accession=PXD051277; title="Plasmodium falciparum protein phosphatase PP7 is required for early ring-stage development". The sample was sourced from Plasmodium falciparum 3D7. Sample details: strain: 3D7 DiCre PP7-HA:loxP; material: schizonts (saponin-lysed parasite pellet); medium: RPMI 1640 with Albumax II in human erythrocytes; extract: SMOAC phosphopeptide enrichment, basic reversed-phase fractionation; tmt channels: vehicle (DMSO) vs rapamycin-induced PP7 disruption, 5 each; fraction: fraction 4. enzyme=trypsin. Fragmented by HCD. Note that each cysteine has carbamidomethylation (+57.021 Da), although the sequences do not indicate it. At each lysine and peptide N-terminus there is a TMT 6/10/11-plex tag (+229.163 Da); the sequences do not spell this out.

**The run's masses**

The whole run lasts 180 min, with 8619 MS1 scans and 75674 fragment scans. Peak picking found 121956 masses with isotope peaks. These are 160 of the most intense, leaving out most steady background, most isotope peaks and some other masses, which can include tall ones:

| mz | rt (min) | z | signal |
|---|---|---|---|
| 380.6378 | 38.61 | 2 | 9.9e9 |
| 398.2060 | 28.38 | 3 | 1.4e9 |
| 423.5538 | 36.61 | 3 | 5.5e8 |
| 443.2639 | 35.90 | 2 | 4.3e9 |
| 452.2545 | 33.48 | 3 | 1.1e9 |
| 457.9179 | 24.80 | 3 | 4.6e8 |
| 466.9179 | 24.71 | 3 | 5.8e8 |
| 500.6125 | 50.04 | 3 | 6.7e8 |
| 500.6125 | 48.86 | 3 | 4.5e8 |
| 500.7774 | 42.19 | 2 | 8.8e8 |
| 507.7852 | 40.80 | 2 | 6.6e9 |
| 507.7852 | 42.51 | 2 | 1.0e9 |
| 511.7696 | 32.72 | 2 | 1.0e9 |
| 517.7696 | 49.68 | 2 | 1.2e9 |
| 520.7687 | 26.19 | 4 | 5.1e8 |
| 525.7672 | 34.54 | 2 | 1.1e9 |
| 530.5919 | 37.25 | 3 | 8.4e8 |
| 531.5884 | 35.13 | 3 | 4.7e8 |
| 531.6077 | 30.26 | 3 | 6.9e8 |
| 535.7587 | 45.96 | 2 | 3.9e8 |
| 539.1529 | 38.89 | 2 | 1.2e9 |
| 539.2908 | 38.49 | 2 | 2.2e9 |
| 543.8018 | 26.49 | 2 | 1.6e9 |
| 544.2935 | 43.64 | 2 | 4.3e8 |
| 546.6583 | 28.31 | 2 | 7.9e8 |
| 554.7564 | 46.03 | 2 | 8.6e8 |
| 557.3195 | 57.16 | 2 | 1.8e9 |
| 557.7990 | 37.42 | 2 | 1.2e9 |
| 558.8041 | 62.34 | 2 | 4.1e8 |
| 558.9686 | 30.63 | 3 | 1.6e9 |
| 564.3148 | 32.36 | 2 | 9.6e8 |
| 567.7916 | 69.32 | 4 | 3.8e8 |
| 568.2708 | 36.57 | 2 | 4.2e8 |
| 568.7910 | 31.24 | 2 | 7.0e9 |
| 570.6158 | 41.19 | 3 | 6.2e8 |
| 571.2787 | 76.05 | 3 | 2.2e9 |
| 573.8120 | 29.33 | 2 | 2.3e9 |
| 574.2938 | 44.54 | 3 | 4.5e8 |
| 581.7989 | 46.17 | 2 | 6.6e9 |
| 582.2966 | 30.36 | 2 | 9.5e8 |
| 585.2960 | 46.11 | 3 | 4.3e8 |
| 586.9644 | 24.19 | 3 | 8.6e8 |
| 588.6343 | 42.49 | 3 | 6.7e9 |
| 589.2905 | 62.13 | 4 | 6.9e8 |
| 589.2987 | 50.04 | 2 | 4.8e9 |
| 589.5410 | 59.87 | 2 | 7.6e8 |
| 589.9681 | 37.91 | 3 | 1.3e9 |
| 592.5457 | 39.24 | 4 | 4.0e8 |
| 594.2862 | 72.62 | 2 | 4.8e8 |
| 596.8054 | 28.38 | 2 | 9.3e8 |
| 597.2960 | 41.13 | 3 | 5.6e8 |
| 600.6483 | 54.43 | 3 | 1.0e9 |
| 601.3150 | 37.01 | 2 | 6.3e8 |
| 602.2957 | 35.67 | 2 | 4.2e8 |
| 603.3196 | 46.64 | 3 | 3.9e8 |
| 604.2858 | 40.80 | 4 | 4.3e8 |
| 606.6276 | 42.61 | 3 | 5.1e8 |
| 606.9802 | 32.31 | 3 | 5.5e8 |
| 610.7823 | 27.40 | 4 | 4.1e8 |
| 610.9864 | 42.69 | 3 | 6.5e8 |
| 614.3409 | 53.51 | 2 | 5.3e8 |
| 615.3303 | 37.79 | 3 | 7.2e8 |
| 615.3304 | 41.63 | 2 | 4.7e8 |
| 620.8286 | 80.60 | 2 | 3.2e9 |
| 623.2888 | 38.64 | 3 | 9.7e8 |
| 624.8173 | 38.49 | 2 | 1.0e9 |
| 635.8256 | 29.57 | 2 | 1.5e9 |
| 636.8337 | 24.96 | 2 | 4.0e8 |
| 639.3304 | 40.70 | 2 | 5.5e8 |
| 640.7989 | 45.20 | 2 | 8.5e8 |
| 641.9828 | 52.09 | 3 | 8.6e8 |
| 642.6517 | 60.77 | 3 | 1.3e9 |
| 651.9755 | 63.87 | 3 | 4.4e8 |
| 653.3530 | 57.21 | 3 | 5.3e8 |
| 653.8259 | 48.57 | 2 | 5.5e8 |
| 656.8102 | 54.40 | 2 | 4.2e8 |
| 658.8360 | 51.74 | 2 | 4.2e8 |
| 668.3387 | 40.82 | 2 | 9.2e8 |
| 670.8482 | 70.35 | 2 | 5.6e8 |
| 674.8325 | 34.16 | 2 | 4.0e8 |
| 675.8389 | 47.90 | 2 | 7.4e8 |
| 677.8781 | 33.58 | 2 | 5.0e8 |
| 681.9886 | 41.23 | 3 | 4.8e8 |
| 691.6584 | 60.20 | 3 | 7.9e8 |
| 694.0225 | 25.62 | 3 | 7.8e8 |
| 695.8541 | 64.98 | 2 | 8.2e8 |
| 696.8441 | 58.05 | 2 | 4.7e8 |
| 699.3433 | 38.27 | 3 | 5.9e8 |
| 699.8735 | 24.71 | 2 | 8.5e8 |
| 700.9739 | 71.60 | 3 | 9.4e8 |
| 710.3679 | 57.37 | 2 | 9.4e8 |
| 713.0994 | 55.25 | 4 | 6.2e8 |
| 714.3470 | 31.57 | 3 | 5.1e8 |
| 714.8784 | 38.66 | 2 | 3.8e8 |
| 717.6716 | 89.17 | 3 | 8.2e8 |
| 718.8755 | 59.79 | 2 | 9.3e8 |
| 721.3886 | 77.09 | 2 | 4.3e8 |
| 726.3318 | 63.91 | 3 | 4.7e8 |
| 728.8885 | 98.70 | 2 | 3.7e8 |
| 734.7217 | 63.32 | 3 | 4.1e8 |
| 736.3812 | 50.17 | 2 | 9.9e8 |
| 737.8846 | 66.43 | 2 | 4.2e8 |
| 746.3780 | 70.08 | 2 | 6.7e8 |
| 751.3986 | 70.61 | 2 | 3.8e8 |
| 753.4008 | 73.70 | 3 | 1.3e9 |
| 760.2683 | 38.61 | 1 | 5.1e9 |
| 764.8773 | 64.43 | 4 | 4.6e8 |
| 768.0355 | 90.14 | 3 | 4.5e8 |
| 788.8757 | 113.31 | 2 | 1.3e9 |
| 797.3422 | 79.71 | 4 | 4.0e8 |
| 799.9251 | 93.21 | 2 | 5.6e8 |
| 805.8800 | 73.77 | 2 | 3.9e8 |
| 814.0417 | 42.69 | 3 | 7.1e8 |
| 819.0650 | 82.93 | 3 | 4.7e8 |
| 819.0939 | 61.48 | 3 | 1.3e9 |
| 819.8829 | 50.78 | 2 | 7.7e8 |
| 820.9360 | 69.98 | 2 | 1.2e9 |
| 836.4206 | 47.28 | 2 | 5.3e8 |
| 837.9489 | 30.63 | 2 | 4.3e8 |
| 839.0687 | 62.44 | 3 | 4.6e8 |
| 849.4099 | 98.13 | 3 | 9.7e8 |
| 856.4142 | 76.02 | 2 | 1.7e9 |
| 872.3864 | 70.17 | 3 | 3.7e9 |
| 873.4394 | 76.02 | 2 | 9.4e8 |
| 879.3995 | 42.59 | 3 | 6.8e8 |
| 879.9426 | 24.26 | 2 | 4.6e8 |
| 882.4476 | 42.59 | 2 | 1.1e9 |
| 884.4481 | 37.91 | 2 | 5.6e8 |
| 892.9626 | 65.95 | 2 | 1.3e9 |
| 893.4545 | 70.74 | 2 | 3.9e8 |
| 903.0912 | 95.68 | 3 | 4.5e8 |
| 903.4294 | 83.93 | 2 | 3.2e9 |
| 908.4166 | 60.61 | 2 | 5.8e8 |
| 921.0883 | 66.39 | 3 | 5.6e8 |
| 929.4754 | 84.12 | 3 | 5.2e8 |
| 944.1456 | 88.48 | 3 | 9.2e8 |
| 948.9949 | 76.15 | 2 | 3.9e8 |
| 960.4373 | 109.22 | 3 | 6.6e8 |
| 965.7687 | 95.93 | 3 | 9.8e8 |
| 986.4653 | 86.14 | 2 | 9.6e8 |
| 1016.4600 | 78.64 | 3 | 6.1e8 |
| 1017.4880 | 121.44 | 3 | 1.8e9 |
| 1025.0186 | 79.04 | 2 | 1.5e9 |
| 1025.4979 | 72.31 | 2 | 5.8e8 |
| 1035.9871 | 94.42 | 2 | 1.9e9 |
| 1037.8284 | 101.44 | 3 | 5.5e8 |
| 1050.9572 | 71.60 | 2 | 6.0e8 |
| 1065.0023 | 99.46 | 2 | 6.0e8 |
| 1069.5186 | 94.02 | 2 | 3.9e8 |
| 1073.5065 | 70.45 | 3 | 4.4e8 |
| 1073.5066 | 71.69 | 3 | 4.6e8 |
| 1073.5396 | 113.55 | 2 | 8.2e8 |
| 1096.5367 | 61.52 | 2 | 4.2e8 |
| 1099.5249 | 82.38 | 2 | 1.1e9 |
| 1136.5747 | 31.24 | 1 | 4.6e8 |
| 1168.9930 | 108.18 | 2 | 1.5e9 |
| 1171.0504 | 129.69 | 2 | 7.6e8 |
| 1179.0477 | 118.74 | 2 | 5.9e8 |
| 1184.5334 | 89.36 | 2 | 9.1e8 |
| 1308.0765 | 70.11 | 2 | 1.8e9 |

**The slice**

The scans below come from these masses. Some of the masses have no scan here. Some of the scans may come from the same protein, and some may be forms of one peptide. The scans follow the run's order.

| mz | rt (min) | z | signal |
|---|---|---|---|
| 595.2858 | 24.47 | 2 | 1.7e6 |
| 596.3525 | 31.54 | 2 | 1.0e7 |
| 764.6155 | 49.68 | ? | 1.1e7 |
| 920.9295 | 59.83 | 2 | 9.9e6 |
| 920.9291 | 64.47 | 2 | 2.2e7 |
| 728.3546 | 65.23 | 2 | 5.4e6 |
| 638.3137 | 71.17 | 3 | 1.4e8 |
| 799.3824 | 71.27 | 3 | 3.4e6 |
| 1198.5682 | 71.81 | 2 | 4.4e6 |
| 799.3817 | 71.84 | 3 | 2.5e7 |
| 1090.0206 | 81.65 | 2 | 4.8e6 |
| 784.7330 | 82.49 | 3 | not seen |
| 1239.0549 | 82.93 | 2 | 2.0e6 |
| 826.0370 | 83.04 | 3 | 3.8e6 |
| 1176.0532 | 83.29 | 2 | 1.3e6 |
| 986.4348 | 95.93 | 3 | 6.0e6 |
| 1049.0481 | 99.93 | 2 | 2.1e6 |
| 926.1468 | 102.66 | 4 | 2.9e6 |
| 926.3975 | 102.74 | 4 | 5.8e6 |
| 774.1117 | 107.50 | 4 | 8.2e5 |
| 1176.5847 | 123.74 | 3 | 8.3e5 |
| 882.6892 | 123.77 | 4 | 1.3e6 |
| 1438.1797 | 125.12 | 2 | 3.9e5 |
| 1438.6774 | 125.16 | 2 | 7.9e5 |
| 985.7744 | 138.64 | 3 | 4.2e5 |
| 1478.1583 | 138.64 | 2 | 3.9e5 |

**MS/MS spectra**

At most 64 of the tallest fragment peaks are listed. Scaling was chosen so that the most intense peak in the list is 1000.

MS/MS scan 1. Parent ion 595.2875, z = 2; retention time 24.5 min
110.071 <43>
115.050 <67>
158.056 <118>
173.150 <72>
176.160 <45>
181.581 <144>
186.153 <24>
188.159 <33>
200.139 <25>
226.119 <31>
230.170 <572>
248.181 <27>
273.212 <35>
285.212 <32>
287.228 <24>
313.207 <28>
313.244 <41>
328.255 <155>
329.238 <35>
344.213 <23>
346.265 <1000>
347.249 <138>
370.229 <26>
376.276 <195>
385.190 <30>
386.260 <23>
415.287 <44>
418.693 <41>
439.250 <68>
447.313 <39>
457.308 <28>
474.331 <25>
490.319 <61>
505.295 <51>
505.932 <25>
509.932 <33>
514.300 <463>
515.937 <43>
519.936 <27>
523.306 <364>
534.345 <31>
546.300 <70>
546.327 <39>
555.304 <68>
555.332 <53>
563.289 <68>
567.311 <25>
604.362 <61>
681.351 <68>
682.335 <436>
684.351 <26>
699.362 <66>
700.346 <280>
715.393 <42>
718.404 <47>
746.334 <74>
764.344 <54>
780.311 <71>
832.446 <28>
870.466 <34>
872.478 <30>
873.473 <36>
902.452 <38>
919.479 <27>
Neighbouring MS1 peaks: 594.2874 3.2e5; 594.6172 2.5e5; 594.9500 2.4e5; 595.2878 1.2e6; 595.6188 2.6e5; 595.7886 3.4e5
Annotation:
y5	682.335
y6-98	715.393
prec-98^2+	546.300
prec-64^2+	563.289
cleaved tag	230.170
Rank 1: M[Oxidation]MNT[Phospho]VIR
Conf.: speculative, 35%
Other candidates: none

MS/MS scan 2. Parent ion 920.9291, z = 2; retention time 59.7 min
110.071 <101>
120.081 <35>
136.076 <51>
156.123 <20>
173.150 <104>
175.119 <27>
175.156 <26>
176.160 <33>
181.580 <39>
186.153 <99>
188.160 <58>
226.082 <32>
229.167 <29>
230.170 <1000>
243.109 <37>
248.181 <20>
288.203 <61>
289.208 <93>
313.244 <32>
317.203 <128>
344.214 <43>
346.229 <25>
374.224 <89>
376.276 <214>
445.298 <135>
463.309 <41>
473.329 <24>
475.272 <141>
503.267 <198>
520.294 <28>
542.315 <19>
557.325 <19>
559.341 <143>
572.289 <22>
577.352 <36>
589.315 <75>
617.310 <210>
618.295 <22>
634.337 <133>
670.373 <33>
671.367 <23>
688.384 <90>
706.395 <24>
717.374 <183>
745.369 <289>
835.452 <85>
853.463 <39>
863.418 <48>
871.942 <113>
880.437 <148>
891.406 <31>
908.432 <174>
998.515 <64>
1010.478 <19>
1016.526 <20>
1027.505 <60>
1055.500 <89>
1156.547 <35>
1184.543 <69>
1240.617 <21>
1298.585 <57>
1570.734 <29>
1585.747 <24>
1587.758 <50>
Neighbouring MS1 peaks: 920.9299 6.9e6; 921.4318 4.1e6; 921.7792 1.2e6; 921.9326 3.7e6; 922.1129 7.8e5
Annotation:
y1	376.276
b1	317.203
b2	374.224
b3	503.267
b4	617.310
b5	745.369
b6	908.432
b7	1055.500
b8	1184.543
b9	1298.585
y2-98	445.298
y3-98	559.341
y4-98	688.384
y5-98	835.452
y6-98	998.515
y8-98	1240.617
b6-17	891.406
a1	289.208
a2	346.229
a3	475.272
a4	589.315
a5	717.374
a6	880.437
a7	1027.505
a8	1156.547
prec-98^2+	871.942
NQ internal	243.109
imm. F	120.081
imm. Y	136.076
cleaved tag	230.170
Rank 1: SGENQYFENS[Phospho]K
Conf.: firm, 99%
Other candidates: none

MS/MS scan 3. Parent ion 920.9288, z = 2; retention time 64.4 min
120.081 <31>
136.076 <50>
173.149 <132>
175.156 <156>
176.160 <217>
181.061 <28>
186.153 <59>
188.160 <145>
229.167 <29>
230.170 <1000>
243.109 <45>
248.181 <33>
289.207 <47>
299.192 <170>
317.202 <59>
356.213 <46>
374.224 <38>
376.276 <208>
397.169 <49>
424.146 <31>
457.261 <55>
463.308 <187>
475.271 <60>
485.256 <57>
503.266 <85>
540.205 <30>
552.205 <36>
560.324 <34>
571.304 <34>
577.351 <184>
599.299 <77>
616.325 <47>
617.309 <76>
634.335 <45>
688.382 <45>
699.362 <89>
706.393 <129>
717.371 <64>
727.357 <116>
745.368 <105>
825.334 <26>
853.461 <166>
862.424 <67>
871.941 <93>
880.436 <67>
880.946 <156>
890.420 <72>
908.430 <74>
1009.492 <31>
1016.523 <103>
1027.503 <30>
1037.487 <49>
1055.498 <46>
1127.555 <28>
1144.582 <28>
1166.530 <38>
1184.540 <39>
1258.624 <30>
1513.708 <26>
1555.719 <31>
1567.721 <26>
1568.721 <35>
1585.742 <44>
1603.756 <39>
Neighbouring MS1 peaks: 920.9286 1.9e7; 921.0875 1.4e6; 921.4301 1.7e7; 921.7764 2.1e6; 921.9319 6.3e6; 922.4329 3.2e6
Annotation:
y1	376.276
y2	463.308
y3	577.351
y4	706.393
y5	853.461
y6	1016.523
y7	1144.582
y8	1258.624
b1	397.169
b5	825.334
y3-17	560.324
y4-18	688.382
y7-17	1127.555
b2-98	356.213
b3-98	485.256
b4-98	599.299
b5-98	727.357
b6-98	890.420
b7-98	1037.487
b8-98	1166.530
prec-98^2+	871.941
imm. F	120.081
imm. Y	136.076
cleaved tag	230.170
Rank 1: S[Phospho]GENQYFENSK
Conf.: firm, 99%
Other candidates: none

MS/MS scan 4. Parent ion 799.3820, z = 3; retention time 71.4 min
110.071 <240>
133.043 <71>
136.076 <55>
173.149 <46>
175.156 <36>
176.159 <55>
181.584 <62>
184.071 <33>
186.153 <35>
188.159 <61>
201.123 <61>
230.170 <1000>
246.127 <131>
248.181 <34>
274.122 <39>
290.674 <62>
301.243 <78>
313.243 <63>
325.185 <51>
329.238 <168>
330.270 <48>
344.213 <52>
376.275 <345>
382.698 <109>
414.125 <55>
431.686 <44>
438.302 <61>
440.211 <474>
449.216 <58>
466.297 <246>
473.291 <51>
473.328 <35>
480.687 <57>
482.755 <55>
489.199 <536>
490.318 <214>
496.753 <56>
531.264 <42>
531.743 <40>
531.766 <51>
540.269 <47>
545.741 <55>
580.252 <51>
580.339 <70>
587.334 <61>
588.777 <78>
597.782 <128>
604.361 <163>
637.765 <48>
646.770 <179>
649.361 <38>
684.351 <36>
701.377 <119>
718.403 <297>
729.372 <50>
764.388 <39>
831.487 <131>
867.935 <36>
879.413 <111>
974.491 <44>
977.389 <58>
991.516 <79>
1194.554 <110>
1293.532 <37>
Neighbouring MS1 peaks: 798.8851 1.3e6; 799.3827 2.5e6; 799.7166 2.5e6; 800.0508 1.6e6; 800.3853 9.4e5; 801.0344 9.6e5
Annotation:
y1	376.275
y2	490.318
y3	604.361
y4	718.403
y5	831.487
y6	991.516
b1	329.238
b2	466.297
b3	580.339
b3^2+	290.674
b5^2+	431.686
b6	977.389
b6^2+	489.199
b7^2+	545.741
b9^2+	646.770
y2-17	473.291
y3-17	587.334
y4-17	701.377
y6-17	974.491
b4-98	649.361
b4-98^2+	325.185
b5-98	764.388
b5-98^2+	382.698
b6-98	879.413
b6-98^2+	440.211
b6-17^2+	480.687
b7-98^2+	496.753
b8-98^2+	540.269
b8-18^2+	580.252
b9-98	1194.554
b9-98^2+	597.782
b9-18^2+	637.765
a1	301.243
a2	438.302
LS internal	201.123
IC-28 internal	246.127
IC internal	274.122
imm. H	110.071
imm. C(cam)	133.043
cleaved tag	230.170
Rank 1: VHNS[Phospho]DDLSDICINNNK
Conf.: firm, 99%
Other candidates: none

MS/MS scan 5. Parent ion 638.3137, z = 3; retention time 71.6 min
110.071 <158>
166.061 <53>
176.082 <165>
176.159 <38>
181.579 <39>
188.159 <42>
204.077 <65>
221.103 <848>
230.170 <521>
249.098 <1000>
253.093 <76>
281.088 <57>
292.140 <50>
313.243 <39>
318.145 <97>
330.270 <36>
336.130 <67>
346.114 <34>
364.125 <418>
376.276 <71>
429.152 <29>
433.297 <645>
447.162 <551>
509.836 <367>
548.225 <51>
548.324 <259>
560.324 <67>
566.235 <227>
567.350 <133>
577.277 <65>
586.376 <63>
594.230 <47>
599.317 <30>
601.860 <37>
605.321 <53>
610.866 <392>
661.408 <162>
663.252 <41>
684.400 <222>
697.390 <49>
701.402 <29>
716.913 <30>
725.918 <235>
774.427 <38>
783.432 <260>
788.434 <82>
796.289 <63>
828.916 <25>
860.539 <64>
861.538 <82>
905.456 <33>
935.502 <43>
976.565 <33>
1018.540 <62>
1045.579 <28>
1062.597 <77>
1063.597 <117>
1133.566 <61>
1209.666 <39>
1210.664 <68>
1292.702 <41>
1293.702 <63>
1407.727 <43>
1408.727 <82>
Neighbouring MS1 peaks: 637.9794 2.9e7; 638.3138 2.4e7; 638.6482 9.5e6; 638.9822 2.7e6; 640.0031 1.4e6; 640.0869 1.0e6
Annotation: no ion series assigned
Rank 1: no confident match

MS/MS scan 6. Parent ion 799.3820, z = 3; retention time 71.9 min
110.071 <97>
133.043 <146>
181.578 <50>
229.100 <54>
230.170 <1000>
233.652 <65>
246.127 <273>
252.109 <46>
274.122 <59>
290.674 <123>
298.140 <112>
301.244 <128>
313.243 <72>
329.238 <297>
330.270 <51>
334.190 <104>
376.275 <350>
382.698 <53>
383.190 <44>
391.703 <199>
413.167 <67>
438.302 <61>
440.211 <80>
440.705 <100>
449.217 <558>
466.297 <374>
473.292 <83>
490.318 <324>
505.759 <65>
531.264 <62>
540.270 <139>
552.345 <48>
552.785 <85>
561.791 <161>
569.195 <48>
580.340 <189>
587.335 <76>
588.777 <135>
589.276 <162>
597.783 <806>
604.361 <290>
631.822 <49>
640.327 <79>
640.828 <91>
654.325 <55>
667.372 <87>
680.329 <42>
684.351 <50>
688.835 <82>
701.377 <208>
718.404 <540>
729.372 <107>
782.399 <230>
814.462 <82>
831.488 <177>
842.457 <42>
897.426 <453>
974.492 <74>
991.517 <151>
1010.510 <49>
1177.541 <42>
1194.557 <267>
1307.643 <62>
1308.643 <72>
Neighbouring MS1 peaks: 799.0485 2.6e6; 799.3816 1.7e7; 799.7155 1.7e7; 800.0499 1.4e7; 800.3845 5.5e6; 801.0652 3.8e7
The same precursor as scan 4. A modification may sit on another residue here, which would move the fragments between the two sites. Shared peaks include that scan's b3, b3^2+, y1, y2, y3, y4, y5 and y6.
Annotation:
y1	376.275
y2	490.318
y3	604.361
y4	718.404
y5	831.488
y6	991.517
b1	329.238
b2	466.297
b2^2+	233.652
b3	580.340
b3^2+	290.674
b4	667.372
b4^2+	334.190
b5	782.399
b5^2+	391.703
b6	897.426
b6^2+	449.217
b7	1010.510
b7^2+	505.759
y2-17	473.292
y3-17	587.335
y4-17	701.377
y5-17	814.462
y6-17	974.492
b5-18^2+	382.698
b5-17^2+	383.190
b6-18^2+	440.211
b6-17^2+	440.705
b8-98^2+	540.270
b9-98	1194.557
b9-98^2+	597.783
b10-98	1307.643
b10-98^2+	654.325
a1	301.244
a2	438.302
a3	552.345
IC-28 internal	246.127
HN internal	252.109
IC internal	274.122
imm. H	110.071
imm. C(cam)	133.043
cleaved tag	230.170
b10-98 isotope	1308.643
Rank 1: VHNSDDLS[Phospho]DICINNNK
Conf.: firm, 99%
Other candidates: none

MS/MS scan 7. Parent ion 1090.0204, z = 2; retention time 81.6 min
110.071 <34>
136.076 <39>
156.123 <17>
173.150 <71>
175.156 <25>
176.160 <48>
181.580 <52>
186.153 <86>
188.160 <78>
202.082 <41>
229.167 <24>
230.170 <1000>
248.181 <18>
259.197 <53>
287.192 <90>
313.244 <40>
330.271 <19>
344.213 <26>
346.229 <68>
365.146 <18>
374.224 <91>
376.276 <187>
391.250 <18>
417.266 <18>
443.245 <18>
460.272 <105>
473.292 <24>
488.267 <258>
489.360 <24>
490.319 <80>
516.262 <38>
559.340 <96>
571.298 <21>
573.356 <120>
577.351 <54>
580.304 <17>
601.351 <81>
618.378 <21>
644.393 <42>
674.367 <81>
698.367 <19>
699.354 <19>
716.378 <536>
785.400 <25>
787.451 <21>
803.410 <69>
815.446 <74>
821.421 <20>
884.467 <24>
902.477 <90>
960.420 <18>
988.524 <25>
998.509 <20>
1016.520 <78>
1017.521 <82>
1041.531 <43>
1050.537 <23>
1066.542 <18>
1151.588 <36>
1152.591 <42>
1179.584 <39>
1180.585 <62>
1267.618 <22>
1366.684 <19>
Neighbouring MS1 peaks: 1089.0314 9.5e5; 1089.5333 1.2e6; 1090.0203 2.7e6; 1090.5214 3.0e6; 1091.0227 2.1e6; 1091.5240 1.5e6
Annotation:
y1	376.276
y2	490.319
b1	287.192
b2	374.224
b3	488.267
b4	601.351
b5	716.378
b6	815.446
b7	902.477
b8	1016.520
b9	1179.584
y2-17	473.292
y3-98	559.340
y4-98	674.367
y5-98	803.410
b5-18	698.367
b5-17	699.354
b7-18	884.467
b8-18	998.509
a1	259.197
a2	346.229
a3	460.272
a4	573.356
a6	787.451
a8	988.524
a9	1151.588
SN internal	202.082
SNY internal	365.146
imm. Y	136.076
cleaved tag	230.170
b8 isotope	1017.521
a9 isotope	1152.591
Rank 1: GSNIDVSNYVEDS[Phospho]NK
Conf.: tentative, 50%
Other candidates: GSNIDVSNY[Phospho]VEDSNK (tentative, 45%)
The peaks do not settle the modification site.

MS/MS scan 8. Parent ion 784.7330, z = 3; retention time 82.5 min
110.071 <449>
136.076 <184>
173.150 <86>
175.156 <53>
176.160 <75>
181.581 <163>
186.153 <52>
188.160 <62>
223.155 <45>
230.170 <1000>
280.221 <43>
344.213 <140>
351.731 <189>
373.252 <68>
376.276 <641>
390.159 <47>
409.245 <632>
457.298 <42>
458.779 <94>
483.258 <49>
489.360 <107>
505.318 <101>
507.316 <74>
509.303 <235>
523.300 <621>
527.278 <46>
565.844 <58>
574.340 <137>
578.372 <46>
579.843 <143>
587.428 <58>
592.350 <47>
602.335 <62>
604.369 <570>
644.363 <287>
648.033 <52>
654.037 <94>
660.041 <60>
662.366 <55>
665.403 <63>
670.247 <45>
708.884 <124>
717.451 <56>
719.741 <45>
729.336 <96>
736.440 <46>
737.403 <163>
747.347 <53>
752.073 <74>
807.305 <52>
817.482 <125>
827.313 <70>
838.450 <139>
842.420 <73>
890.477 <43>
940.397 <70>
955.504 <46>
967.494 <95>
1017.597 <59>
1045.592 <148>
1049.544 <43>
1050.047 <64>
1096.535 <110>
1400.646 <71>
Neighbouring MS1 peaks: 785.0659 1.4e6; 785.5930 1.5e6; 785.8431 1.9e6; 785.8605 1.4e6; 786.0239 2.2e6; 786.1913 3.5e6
Annotation:
y1	376.276
y2	505.318
b1	587.428
b2^2+	351.731
b3	817.482
b3^2+	409.245
b4^2+	458.779
b5	1045.592
b5^2+	523.300
b6^2+	579.843
b7^2+	644.363
b8^2+	708.884
y3-98	574.340
y4-98	737.403
y5-98	838.450
y6-98	967.494
y7-98	1096.535
a5	1017.597
prec-98^3+	752.073
imm. Y	136.076
cleaved tag	230.170
Rank 1: KDDVEIEETYS[Phospho]EK
Conf.: good, 85%
Other candidates: KDDVEIEET[Phospho]YSEK (speculative, 10%)
The peaks do not settle the modification site.

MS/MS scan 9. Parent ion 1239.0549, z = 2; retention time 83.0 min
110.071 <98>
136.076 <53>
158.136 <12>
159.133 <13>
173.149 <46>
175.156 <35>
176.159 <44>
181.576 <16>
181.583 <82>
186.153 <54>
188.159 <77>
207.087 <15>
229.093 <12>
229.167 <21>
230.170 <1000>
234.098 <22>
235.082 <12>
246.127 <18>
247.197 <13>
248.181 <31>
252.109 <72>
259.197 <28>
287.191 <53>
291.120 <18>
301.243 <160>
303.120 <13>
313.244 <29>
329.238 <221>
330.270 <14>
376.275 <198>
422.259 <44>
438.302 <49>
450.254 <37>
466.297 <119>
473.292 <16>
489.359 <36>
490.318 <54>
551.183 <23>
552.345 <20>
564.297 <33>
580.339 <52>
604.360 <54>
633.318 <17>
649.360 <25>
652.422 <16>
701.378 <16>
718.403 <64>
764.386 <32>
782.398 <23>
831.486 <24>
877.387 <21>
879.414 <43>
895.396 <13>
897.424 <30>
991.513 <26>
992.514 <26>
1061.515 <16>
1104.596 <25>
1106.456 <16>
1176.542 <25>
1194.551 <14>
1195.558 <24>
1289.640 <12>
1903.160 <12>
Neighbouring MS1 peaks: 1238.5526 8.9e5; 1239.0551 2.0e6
Annotation:
y1	376.275
y2	490.318
y3	604.360
y4	718.403
y5	831.486
y6	991.513
y7	1104.596
b1	329.238
b2	466.297
b3	580.339
y2-17	473.292
y4-17	701.378
b4-98	649.360
b5-98	764.386
b6-98	879.414
a1	301.243
a2	438.302
a3	552.345
imm. H	110.071
cleaved tag	230.170
y6 isotope	992.514
Rank 1: VHNS[Phospho]DDLS[Phospho]DICINNNK selected as M+1
Conf.: firm, 99%
Other candidates: none

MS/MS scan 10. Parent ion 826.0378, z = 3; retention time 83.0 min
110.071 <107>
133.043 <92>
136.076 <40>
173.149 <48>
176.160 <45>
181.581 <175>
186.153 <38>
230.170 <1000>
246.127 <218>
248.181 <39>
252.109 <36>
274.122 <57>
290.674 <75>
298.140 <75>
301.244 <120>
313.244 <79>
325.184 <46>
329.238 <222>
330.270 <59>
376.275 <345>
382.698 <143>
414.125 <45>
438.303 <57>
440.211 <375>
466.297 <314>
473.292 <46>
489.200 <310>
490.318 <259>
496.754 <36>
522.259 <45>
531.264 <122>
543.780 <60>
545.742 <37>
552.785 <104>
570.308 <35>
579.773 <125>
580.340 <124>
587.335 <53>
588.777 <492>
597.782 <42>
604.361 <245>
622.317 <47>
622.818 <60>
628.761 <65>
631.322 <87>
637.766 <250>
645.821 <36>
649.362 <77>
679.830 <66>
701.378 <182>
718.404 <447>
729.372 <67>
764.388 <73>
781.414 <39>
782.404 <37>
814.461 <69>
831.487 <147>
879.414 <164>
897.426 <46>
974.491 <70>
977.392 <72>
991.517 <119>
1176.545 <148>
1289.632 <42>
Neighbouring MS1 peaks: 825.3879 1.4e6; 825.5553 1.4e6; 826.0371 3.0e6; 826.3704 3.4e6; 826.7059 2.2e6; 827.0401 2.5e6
Relative to scan 4, the neutral mass is about 79.97 Da heavier. Shared peaks include that scan's b6^2+, b7^2+, y1, y2, y3, y4, y5 and y6.
Annotation:
y1	376.275
y2	490.318
y3	604.361
y4	718.404
y5	831.487
y6	991.517
b1	329.238
b2	466.297
b3	580.340
b3^2+	290.674
b6	977.392
b6^2+	489.200
b7^2+	545.742
y2-17	473.292
y3-17	587.335
y4-17	701.378
y5-17	814.461
y6-17	974.491
b4-98	649.362
b4-98^2+	325.184
b5-98	764.388
b5-98^2+	382.698
b6-98	879.414
b6-98^2+	440.211
b7-98^2+	496.754
b9-98^2+	637.766
a1	301.244
a2	438.303
IC-28 internal	246.127
HN internal	252.109
IC internal	274.122
imm. H	110.071
imm. C(cam)	133.043
cleaved tag	230.170
Rank 1: VHNS[Phospho]DDLS[Phospho]DICINNNK
Conf.: firm, 99%
Other candidates: none

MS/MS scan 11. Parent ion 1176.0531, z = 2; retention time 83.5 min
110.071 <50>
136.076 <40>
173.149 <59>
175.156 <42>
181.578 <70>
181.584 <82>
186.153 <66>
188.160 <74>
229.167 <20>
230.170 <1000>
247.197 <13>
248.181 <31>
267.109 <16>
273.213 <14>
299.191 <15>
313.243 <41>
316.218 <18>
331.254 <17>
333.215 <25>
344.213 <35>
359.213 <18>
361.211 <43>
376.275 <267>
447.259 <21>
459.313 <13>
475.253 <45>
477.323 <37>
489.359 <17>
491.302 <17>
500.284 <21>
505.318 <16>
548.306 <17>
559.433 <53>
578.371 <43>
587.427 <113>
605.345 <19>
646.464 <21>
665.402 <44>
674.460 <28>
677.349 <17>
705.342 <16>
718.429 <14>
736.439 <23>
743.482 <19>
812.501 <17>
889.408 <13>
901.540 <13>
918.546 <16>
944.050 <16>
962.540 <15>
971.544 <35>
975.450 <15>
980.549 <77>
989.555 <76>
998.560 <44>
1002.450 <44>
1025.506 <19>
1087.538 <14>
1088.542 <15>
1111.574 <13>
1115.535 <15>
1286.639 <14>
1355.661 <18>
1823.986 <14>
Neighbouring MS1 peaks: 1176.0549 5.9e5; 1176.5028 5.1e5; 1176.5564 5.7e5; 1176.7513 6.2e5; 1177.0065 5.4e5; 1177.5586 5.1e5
Annotation:
y1	376.275
y2	491.302
y3	605.345
y6	1025.506
b1	361.211
b2	475.253
b4	705.342
b7-98	1002.450
b8-98	1115.535
a1	333.215
a2	447.259
a3	548.306
a4	677.349
imm. Y	136.076
cleaved tag	230.170
Rank 1: MNTES[Phospho]NNILYEQNDK
Conf.: firm, 98%
Other candidates: none

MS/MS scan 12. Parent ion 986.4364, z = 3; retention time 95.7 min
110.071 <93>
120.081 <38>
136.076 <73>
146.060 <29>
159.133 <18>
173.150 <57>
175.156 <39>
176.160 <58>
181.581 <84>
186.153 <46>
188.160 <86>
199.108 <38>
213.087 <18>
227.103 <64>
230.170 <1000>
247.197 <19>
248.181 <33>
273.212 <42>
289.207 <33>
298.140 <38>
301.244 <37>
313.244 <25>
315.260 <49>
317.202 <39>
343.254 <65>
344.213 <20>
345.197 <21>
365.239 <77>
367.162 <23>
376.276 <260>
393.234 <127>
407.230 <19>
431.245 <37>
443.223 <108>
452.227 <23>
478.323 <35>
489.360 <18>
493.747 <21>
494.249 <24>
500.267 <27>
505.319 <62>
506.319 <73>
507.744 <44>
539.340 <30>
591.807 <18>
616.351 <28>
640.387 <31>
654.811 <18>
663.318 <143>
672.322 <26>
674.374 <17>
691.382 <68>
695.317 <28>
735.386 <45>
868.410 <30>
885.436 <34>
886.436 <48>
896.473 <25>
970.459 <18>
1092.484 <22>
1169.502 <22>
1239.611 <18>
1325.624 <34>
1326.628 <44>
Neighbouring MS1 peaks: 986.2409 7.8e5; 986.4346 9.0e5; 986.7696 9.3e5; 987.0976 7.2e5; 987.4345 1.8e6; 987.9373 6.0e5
Annotation: no ion series assigned
Rank 1: no confident match

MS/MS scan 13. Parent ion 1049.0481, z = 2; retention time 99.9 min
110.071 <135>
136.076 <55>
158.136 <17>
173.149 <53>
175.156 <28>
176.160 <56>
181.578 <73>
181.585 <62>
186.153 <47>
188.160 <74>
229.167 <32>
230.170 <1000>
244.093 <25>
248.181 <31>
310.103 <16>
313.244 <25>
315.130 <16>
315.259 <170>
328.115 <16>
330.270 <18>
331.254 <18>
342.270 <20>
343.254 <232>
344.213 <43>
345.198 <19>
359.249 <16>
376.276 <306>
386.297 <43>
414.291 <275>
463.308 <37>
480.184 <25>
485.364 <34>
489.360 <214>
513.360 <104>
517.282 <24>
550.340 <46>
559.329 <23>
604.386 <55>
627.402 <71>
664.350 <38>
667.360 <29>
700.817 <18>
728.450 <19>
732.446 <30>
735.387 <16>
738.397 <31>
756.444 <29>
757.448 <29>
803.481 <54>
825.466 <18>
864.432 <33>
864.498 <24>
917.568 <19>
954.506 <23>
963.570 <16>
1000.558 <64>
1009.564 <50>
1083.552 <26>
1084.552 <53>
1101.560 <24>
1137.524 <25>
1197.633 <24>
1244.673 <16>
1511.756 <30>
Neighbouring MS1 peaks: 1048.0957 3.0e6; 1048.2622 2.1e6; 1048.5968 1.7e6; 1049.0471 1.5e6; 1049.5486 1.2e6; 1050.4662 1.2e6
Annotation:
y1	376.276
y2	489.360
y3	604.386
y4	732.446
y5	803.481
b1	343.254
b2	414.291
b3	513.360
b4	627.402
b5	756.444
y1-17	359.249
b6-98	825.466
b7-98	954.506
b8-98	1083.552
a1	315.259
a2	386.297
a3	485.364
a5	728.450
AQD internal	315.130
cleaved tag	230.170
Rank 1: IAVNES[Phospho]EEIAQDIK
Conf.: firm, 99%
Other candidates: none

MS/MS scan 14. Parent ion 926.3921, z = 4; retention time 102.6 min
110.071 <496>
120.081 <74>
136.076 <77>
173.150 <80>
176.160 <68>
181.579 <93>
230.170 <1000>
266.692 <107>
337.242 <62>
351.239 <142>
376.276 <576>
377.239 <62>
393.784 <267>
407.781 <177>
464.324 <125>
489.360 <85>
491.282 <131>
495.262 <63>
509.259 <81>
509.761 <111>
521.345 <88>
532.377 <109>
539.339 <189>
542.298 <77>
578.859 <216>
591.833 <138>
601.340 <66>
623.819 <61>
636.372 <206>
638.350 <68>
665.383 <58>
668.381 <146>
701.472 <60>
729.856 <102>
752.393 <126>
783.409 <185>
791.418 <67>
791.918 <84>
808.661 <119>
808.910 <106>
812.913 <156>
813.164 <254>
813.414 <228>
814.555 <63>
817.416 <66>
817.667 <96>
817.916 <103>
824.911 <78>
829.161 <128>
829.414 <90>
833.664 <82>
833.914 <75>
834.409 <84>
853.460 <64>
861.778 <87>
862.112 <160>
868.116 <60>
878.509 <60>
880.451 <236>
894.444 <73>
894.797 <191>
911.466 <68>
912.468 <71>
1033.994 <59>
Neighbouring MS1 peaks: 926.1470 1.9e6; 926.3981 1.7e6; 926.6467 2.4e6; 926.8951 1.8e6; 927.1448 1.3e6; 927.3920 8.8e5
Annotation:
y1	376.276
y2	539.339
y3	668.381
y4	783.409
y5	911.466
b1	377.239
b2	491.282
b3	638.350
b4	752.393
b5	880.451
b6^2+	509.259
y5-17	894.444
imm. H	110.071
imm. F	120.081
imm. Y	136.076
cleaved tag	230.170
y5 isotope	912.468
Rank 1: FNFNQHIDET[Phospho]IHN[Deamidated]S[Phospho]CDENSVQDEYK
Conf.: tentative, 40%
Other candidates: FNFNQHIDET[Phospho]IHNS[Phospho]CDEN[Deamidated]SVQDEYK (tentative, 40%)

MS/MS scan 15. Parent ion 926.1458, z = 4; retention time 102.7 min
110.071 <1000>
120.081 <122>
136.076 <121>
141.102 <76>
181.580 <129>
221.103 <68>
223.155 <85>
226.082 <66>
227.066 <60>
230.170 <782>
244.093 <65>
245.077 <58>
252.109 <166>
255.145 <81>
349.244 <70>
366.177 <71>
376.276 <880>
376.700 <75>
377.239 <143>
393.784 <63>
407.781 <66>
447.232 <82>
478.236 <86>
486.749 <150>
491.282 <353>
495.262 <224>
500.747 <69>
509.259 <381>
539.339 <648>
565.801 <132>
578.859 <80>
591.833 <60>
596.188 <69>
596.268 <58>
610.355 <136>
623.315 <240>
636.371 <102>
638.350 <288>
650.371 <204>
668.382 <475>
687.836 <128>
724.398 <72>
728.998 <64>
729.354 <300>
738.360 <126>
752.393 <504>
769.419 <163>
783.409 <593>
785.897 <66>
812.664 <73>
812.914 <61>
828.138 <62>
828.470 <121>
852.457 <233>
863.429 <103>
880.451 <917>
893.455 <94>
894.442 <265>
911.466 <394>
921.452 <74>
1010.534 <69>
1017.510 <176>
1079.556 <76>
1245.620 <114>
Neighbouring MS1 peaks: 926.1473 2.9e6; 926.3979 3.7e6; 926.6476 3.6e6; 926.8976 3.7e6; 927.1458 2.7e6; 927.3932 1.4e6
Annotation:
y1	376.276
y2	539.339
y3	668.382
y4	783.409
y5	911.466
y6	1010.534
b1	377.239
b2	491.282
b3	638.350
b4	752.393
b5	880.451
b6	1017.510
b6^2+	509.259
b7^2+	565.801
b8	1245.620
b8^2+	623.315
b9^2+	687.836
y3-18	650.371
y5-18	893.455
y5-17	894.442
y5-18^2+	447.232
y7-98	1079.556
b5-17	863.429
b6-17^2+	500.747
b10-98^2+	729.354
b11-98^2+	785.897
a1	349.244
a3	610.355
a4	724.398
a5	852.457
EN-18 internal	226.082
DE-18 internal	227.066
EN internal	244.093
DE internal	245.077
HN internal	252.109
HID internal	366.177
imm. H	110.071
imm. F	120.081
imm. Y	136.076
cleaved tag	230.170
Rank 1: FNFNQHIDET[Phospho]IHNSCDENS[Phospho]VQDEYK
Conf.: tentative, 45%
Other candidates: FNFNQHIDETIHNS[Phospho]CDENS[Phospho]VQDEYK (speculative, 35%); FNFNQHIDET[Phospho]IHNS[Phospho]CDENSVQDEYK (speculative, 20%)
The peaks do not settle the modification site.

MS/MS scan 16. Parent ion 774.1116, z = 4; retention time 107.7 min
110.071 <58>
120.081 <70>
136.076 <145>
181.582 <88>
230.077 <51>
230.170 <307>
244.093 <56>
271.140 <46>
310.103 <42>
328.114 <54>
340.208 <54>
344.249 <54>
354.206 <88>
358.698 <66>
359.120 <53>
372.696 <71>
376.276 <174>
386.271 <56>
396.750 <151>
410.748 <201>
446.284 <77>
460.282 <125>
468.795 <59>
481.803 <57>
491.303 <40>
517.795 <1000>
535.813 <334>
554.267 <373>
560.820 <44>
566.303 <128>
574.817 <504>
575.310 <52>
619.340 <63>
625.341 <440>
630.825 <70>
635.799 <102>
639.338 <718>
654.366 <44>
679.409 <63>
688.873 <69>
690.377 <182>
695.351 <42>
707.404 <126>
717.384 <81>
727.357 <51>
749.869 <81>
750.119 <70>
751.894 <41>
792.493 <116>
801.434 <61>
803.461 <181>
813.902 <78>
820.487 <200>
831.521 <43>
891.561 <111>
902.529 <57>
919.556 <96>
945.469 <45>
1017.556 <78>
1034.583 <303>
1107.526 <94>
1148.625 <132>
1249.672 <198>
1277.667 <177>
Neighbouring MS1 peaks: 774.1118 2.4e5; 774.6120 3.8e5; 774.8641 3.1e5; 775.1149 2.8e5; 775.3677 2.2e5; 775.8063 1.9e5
Annotation:
y1	376.276
y2	491.303
y3	654.366
y4	801.434
y6^2+	535.813
b1	386.271
b4^2+	372.696
b7	1107.526
b7^2+	554.267
b8^2+	635.799
y11-98^2+	813.902
b4-17	727.357
imm. F	120.081
imm. Y	136.076
cleaved tag	230.170
Rank 1: RDNEFTDYVEENS[Phospho]DIRFYDK
Conf.: good, 95%
Other candidates: none

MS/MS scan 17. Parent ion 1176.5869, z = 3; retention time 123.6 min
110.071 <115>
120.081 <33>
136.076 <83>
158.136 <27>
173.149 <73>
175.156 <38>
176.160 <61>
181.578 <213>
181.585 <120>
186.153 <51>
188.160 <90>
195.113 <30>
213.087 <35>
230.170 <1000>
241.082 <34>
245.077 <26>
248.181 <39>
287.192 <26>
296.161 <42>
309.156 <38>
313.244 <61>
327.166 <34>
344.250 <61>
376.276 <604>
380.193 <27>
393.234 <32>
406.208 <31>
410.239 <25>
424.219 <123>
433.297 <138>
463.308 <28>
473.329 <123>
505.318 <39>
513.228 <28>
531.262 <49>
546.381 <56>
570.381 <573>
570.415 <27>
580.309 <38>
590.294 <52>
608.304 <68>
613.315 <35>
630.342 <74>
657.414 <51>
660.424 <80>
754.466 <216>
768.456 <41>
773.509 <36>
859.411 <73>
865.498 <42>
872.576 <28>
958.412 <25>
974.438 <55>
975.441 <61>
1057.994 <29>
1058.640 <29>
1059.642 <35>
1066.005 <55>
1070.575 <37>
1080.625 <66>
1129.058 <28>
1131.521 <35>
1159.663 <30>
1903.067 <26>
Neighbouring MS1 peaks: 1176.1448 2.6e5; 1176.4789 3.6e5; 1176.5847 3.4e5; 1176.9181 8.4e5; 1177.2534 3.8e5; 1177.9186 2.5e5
Annotation:
y1	376.276
y2	433.297
y3	546.381
y4	660.424
y5	773.509
y6	872.576
y8	1058.640
b3	630.342
b5	859.411
b6	974.438
b3-17	613.315
cleaved tag	230.170
b6 isotope	975.441
y8 isotope	1059.642
Rank 1: REDNDDS[Phospho]ENEKEIDEIGEVINIGK
Conf.: good, 90%
Other candidates: none

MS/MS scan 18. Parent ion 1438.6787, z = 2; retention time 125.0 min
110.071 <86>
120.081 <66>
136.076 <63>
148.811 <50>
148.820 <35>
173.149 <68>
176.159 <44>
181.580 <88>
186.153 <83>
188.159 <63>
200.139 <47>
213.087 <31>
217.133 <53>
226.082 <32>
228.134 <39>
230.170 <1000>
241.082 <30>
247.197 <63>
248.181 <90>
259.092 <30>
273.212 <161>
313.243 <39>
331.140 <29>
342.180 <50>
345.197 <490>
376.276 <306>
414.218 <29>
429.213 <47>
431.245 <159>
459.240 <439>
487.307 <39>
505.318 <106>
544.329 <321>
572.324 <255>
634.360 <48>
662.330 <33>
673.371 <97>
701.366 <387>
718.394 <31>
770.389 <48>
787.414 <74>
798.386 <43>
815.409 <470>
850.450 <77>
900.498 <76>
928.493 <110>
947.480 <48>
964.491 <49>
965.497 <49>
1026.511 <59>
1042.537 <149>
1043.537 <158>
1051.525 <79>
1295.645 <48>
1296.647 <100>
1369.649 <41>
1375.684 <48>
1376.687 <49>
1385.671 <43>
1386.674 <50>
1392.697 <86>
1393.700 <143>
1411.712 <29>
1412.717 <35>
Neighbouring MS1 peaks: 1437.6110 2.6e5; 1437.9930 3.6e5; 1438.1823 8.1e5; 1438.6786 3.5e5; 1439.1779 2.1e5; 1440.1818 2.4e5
Annotation:
y1	376.276
y2	505.318
y3	634.360
b1	345.197
b2	459.240
b3	572.324
b4	701.366
b5	815.409
b6	928.493
b7	1042.537
b10	1385.671
y2-18	487.307
y5-98	850.450
y6-98	964.491
y7-98	1051.525
y9-98	1295.645
y10-98	1392.697
b5-17	798.386
a2	431.245
a3	544.329
a4	673.371
a5	787.414
a6	900.498
NL-28 internal	200.139
DP internal	213.087
NL internal	228.134
EE-18 internal	241.082
EE internal	259.092
PPF internal	342.180
PPFS internal	429.213
imm. F	120.081
cleaved tag	230.170
y6-98 isotope	965.497
b7 isotope	1043.537
y9-98 isotope	1296.647
b10 isotope	1386.674
y10-98 isotope	1393.700
Rank 1: DNLENINVEDPPFSNFS[Phospho]EEK selected as M+1
Conf.: firm, 99%
Other candidates: none

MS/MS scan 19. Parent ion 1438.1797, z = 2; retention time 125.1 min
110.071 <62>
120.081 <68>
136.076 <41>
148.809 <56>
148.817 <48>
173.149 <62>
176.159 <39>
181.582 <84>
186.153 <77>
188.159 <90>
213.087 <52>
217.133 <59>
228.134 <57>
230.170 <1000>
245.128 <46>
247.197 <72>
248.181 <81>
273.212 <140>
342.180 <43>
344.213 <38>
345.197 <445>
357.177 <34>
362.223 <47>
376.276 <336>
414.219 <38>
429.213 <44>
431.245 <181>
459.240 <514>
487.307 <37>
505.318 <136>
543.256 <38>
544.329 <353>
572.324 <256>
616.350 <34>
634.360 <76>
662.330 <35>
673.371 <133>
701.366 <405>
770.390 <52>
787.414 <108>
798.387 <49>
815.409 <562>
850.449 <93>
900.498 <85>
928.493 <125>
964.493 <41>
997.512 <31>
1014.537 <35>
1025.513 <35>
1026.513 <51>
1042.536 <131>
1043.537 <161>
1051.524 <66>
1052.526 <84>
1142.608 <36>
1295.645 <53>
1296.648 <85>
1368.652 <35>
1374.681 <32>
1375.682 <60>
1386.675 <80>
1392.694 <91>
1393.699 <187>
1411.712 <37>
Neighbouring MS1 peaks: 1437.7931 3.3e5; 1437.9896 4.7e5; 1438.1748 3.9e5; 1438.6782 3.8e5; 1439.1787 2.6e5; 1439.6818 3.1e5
Annotation:
y1	376.276
y2	505.318
y3	634.360
b1	345.197
b2	459.240
b3	572.324
b4	701.366
b5	815.409
b6	928.493
b7	1042.536
y2-18	487.307
y3-18	616.350
y5-98	850.449
y6-98	964.493
y7-98	1051.524
y9-98	1295.645
y10-98	1392.694
b5-17	798.387
b7-17	1025.513
b10-17	1368.652
a2	431.245
a3	544.329
a4	673.371
a5	787.414
a6	900.498
a7	1014.537
DP internal	213.087
PF-28 internal	217.133
NL internal	228.134
PF internal	245.128
PPF internal	342.180
NLE internal	357.177
PPFS internal	429.213
PPFSN internal	543.256
imm. F	120.081
cleaved tag	230.170
b7 isotope	1043.537
y7-98 isotope	1052.526
Rank 1: DNLENINVEDPPFSNFS[Phospho]EEK
Conf.: firm, 99%
Other candidates: none

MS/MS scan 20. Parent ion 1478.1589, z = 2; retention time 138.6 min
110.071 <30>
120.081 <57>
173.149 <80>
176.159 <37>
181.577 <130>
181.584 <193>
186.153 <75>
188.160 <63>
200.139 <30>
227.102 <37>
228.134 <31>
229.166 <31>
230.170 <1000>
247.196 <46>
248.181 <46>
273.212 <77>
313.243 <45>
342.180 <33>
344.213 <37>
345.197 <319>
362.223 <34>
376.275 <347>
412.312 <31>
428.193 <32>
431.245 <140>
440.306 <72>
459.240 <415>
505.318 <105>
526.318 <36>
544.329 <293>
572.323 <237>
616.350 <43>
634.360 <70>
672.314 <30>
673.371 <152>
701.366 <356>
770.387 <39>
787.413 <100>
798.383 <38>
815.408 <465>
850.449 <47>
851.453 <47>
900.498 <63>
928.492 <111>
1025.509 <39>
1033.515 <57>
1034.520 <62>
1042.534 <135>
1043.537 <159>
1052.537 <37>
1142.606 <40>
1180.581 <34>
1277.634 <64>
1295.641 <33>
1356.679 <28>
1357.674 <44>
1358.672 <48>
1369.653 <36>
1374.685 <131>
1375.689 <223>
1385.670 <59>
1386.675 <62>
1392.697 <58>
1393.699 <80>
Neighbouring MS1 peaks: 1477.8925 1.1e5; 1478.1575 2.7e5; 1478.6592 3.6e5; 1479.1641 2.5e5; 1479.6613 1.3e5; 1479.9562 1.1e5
Compared with scan 19, this peptide measures about 79.96 Da heavier. The peaks in common include scan 19's b3, b4, b5, b6, b7, y1, y2 and y3.
Annotation:
y1	376.275
y2	505.318
y3	634.360
b1	345.197
b2	459.240
b3	572.323
b4	701.366
b5	815.408
b6	928.492
b7	1042.534
b10	1385.670
y3-18	616.350
y5-98	850.449
b5-17	798.383
b7-17	1025.509
a2	431.245
a3	544.329
a4	673.371
a5	787.413
a6	900.498
a10	1357.674
NL-28 internal	200.139
NL internal	228.134
PPF internal	342.180
imm. F	120.081
cleaved tag	230.170
y5-98 isotope	851.453
b7 isotope	1043.537
a10 isotope	1358.672
b10 isotope	1386.675
Rank 1: DNLENINVEDPPFS[Phospho]NFS[Phospho]EEK
Conf.: firm, 99%
Other candidates: none

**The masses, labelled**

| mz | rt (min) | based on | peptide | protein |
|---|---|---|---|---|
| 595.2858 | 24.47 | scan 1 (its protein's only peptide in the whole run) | M[Oxidation]MNT[Phospho]VIR (only a guess) | Uncharacterized protein (Q8ILY5), if the peptide is right (rests on one peptide) |
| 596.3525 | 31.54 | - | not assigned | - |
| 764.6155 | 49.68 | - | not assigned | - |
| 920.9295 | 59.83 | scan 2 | SGENQYFENS[Phospho]K | Uncharacterized protein (A0A143ZY62) |
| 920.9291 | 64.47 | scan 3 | S[Phospho]GENQYFENSK | Uncharacterized protein (A0A143ZY62) |
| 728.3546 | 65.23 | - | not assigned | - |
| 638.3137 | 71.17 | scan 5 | not assigned | - |
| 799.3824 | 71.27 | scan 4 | VHNS[Phospho]DDLSDICINNNK | Uncharacterized protein (A0A143ZY62) |
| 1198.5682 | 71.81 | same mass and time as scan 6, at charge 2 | VHNSDDLS[Phospho]DICINNNK | Uncharacterized protein (A0A143ZY62) |
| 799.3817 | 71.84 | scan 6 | VHNSDDLS[Phospho]DICINNNK | Uncharacterized protein (A0A143ZY62) |
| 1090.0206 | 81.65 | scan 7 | GSNIDVSNYVEDS[Phospho]NK (site uncertain) | Uncharacterized protein (A0A143ZY62) |
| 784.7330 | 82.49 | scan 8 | KDDVEIEETYS[Phospho]EK (site uncertain) | Nucleic acid binding protein, putative (O96129) |
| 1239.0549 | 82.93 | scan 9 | VHNS[Phospho]DDLS[Phospho]DICINNNK selected as M+1 | Uncharacterized protein (A0A143ZY62) |
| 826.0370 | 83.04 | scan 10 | VHNS[Phospho]DDLS[Phospho]DICINNNK | Uncharacterized protein (A0A143ZY62) |
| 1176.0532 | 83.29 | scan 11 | MNTES[Phospho]NNILYEQNDK | Nucleic acid binding protein, putative (O96129) |
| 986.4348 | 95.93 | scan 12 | not assigned | - |
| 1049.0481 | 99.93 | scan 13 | IAVNES[Phospho]EEIAQDIK | Nucleic acid binding protein, putative (O96129) |
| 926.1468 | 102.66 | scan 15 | FNFNQHIDET[Phospho]IHNSCDENS[Phospho]VQDEYK (site uncertain) | Uncharacterized protein (A0A143ZY62) |
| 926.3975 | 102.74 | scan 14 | FNFNQHIDET[Phospho]IHN[Deamidated]S[Phospho]CDENSVQDEYK (only a guess) | Uncharacterized protein (A0A143ZY62), if the peptide is right |
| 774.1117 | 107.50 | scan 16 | RDNEFTDYVEENS[Phospho]DIRFYDK | Nucleic acid binding protein, putative (O96129) |
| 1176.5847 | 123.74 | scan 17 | REDNDDS[Phospho]ENEKEIDEIGEVINIGK | Nucleic acid binding protein, putative (O96129) |
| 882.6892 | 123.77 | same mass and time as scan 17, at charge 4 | REDNDDS[Phospho]ENEKEIDEIGEVINIGK | Nucleic acid binding protein, putative (O96129) |
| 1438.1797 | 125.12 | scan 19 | DNLENINVEDPPFSNFS[Phospho]EEK | Nucleic acid binding protein, putative (O96129) |
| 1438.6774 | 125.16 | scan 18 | DNLENINVEDPPFSNFS[Phospho]EEK selected as M+1 | Nucleic acid binding protein, putative (O96129) |
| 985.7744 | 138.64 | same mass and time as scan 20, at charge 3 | DNLENINVEDPPFS[Phospho]NFS[Phospho]EEK | Nucleic acid binding protein, putative (O96129) |
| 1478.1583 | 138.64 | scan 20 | DNLENINVEDPPFS[Phospho]NFS[Phospho]EEK | Nucleic acid binding protein, putative (O96129) |

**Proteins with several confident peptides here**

- Scans 2, 3, 4, 6, 7, 9, 10 and 15: 4 peptides of Uncharacterized protein (PF3D7_0703900, A0A143ZY62). These scans cover residues 839-863, 871-886, 2418-2432 and 2826-2836 of its 4358 residues. Scan 14 may belong here too.
- Scans 8, 11, 13, 16, 17, 18, 19 and 20: 6 peptides of Nucleic acid binding protein, putative (PF3D7_0202600.1, O96129). These scans cover residues 421-440, 694-706, 801-824, 950-963, 969-988 and 1174-1188 of its 1341 residues.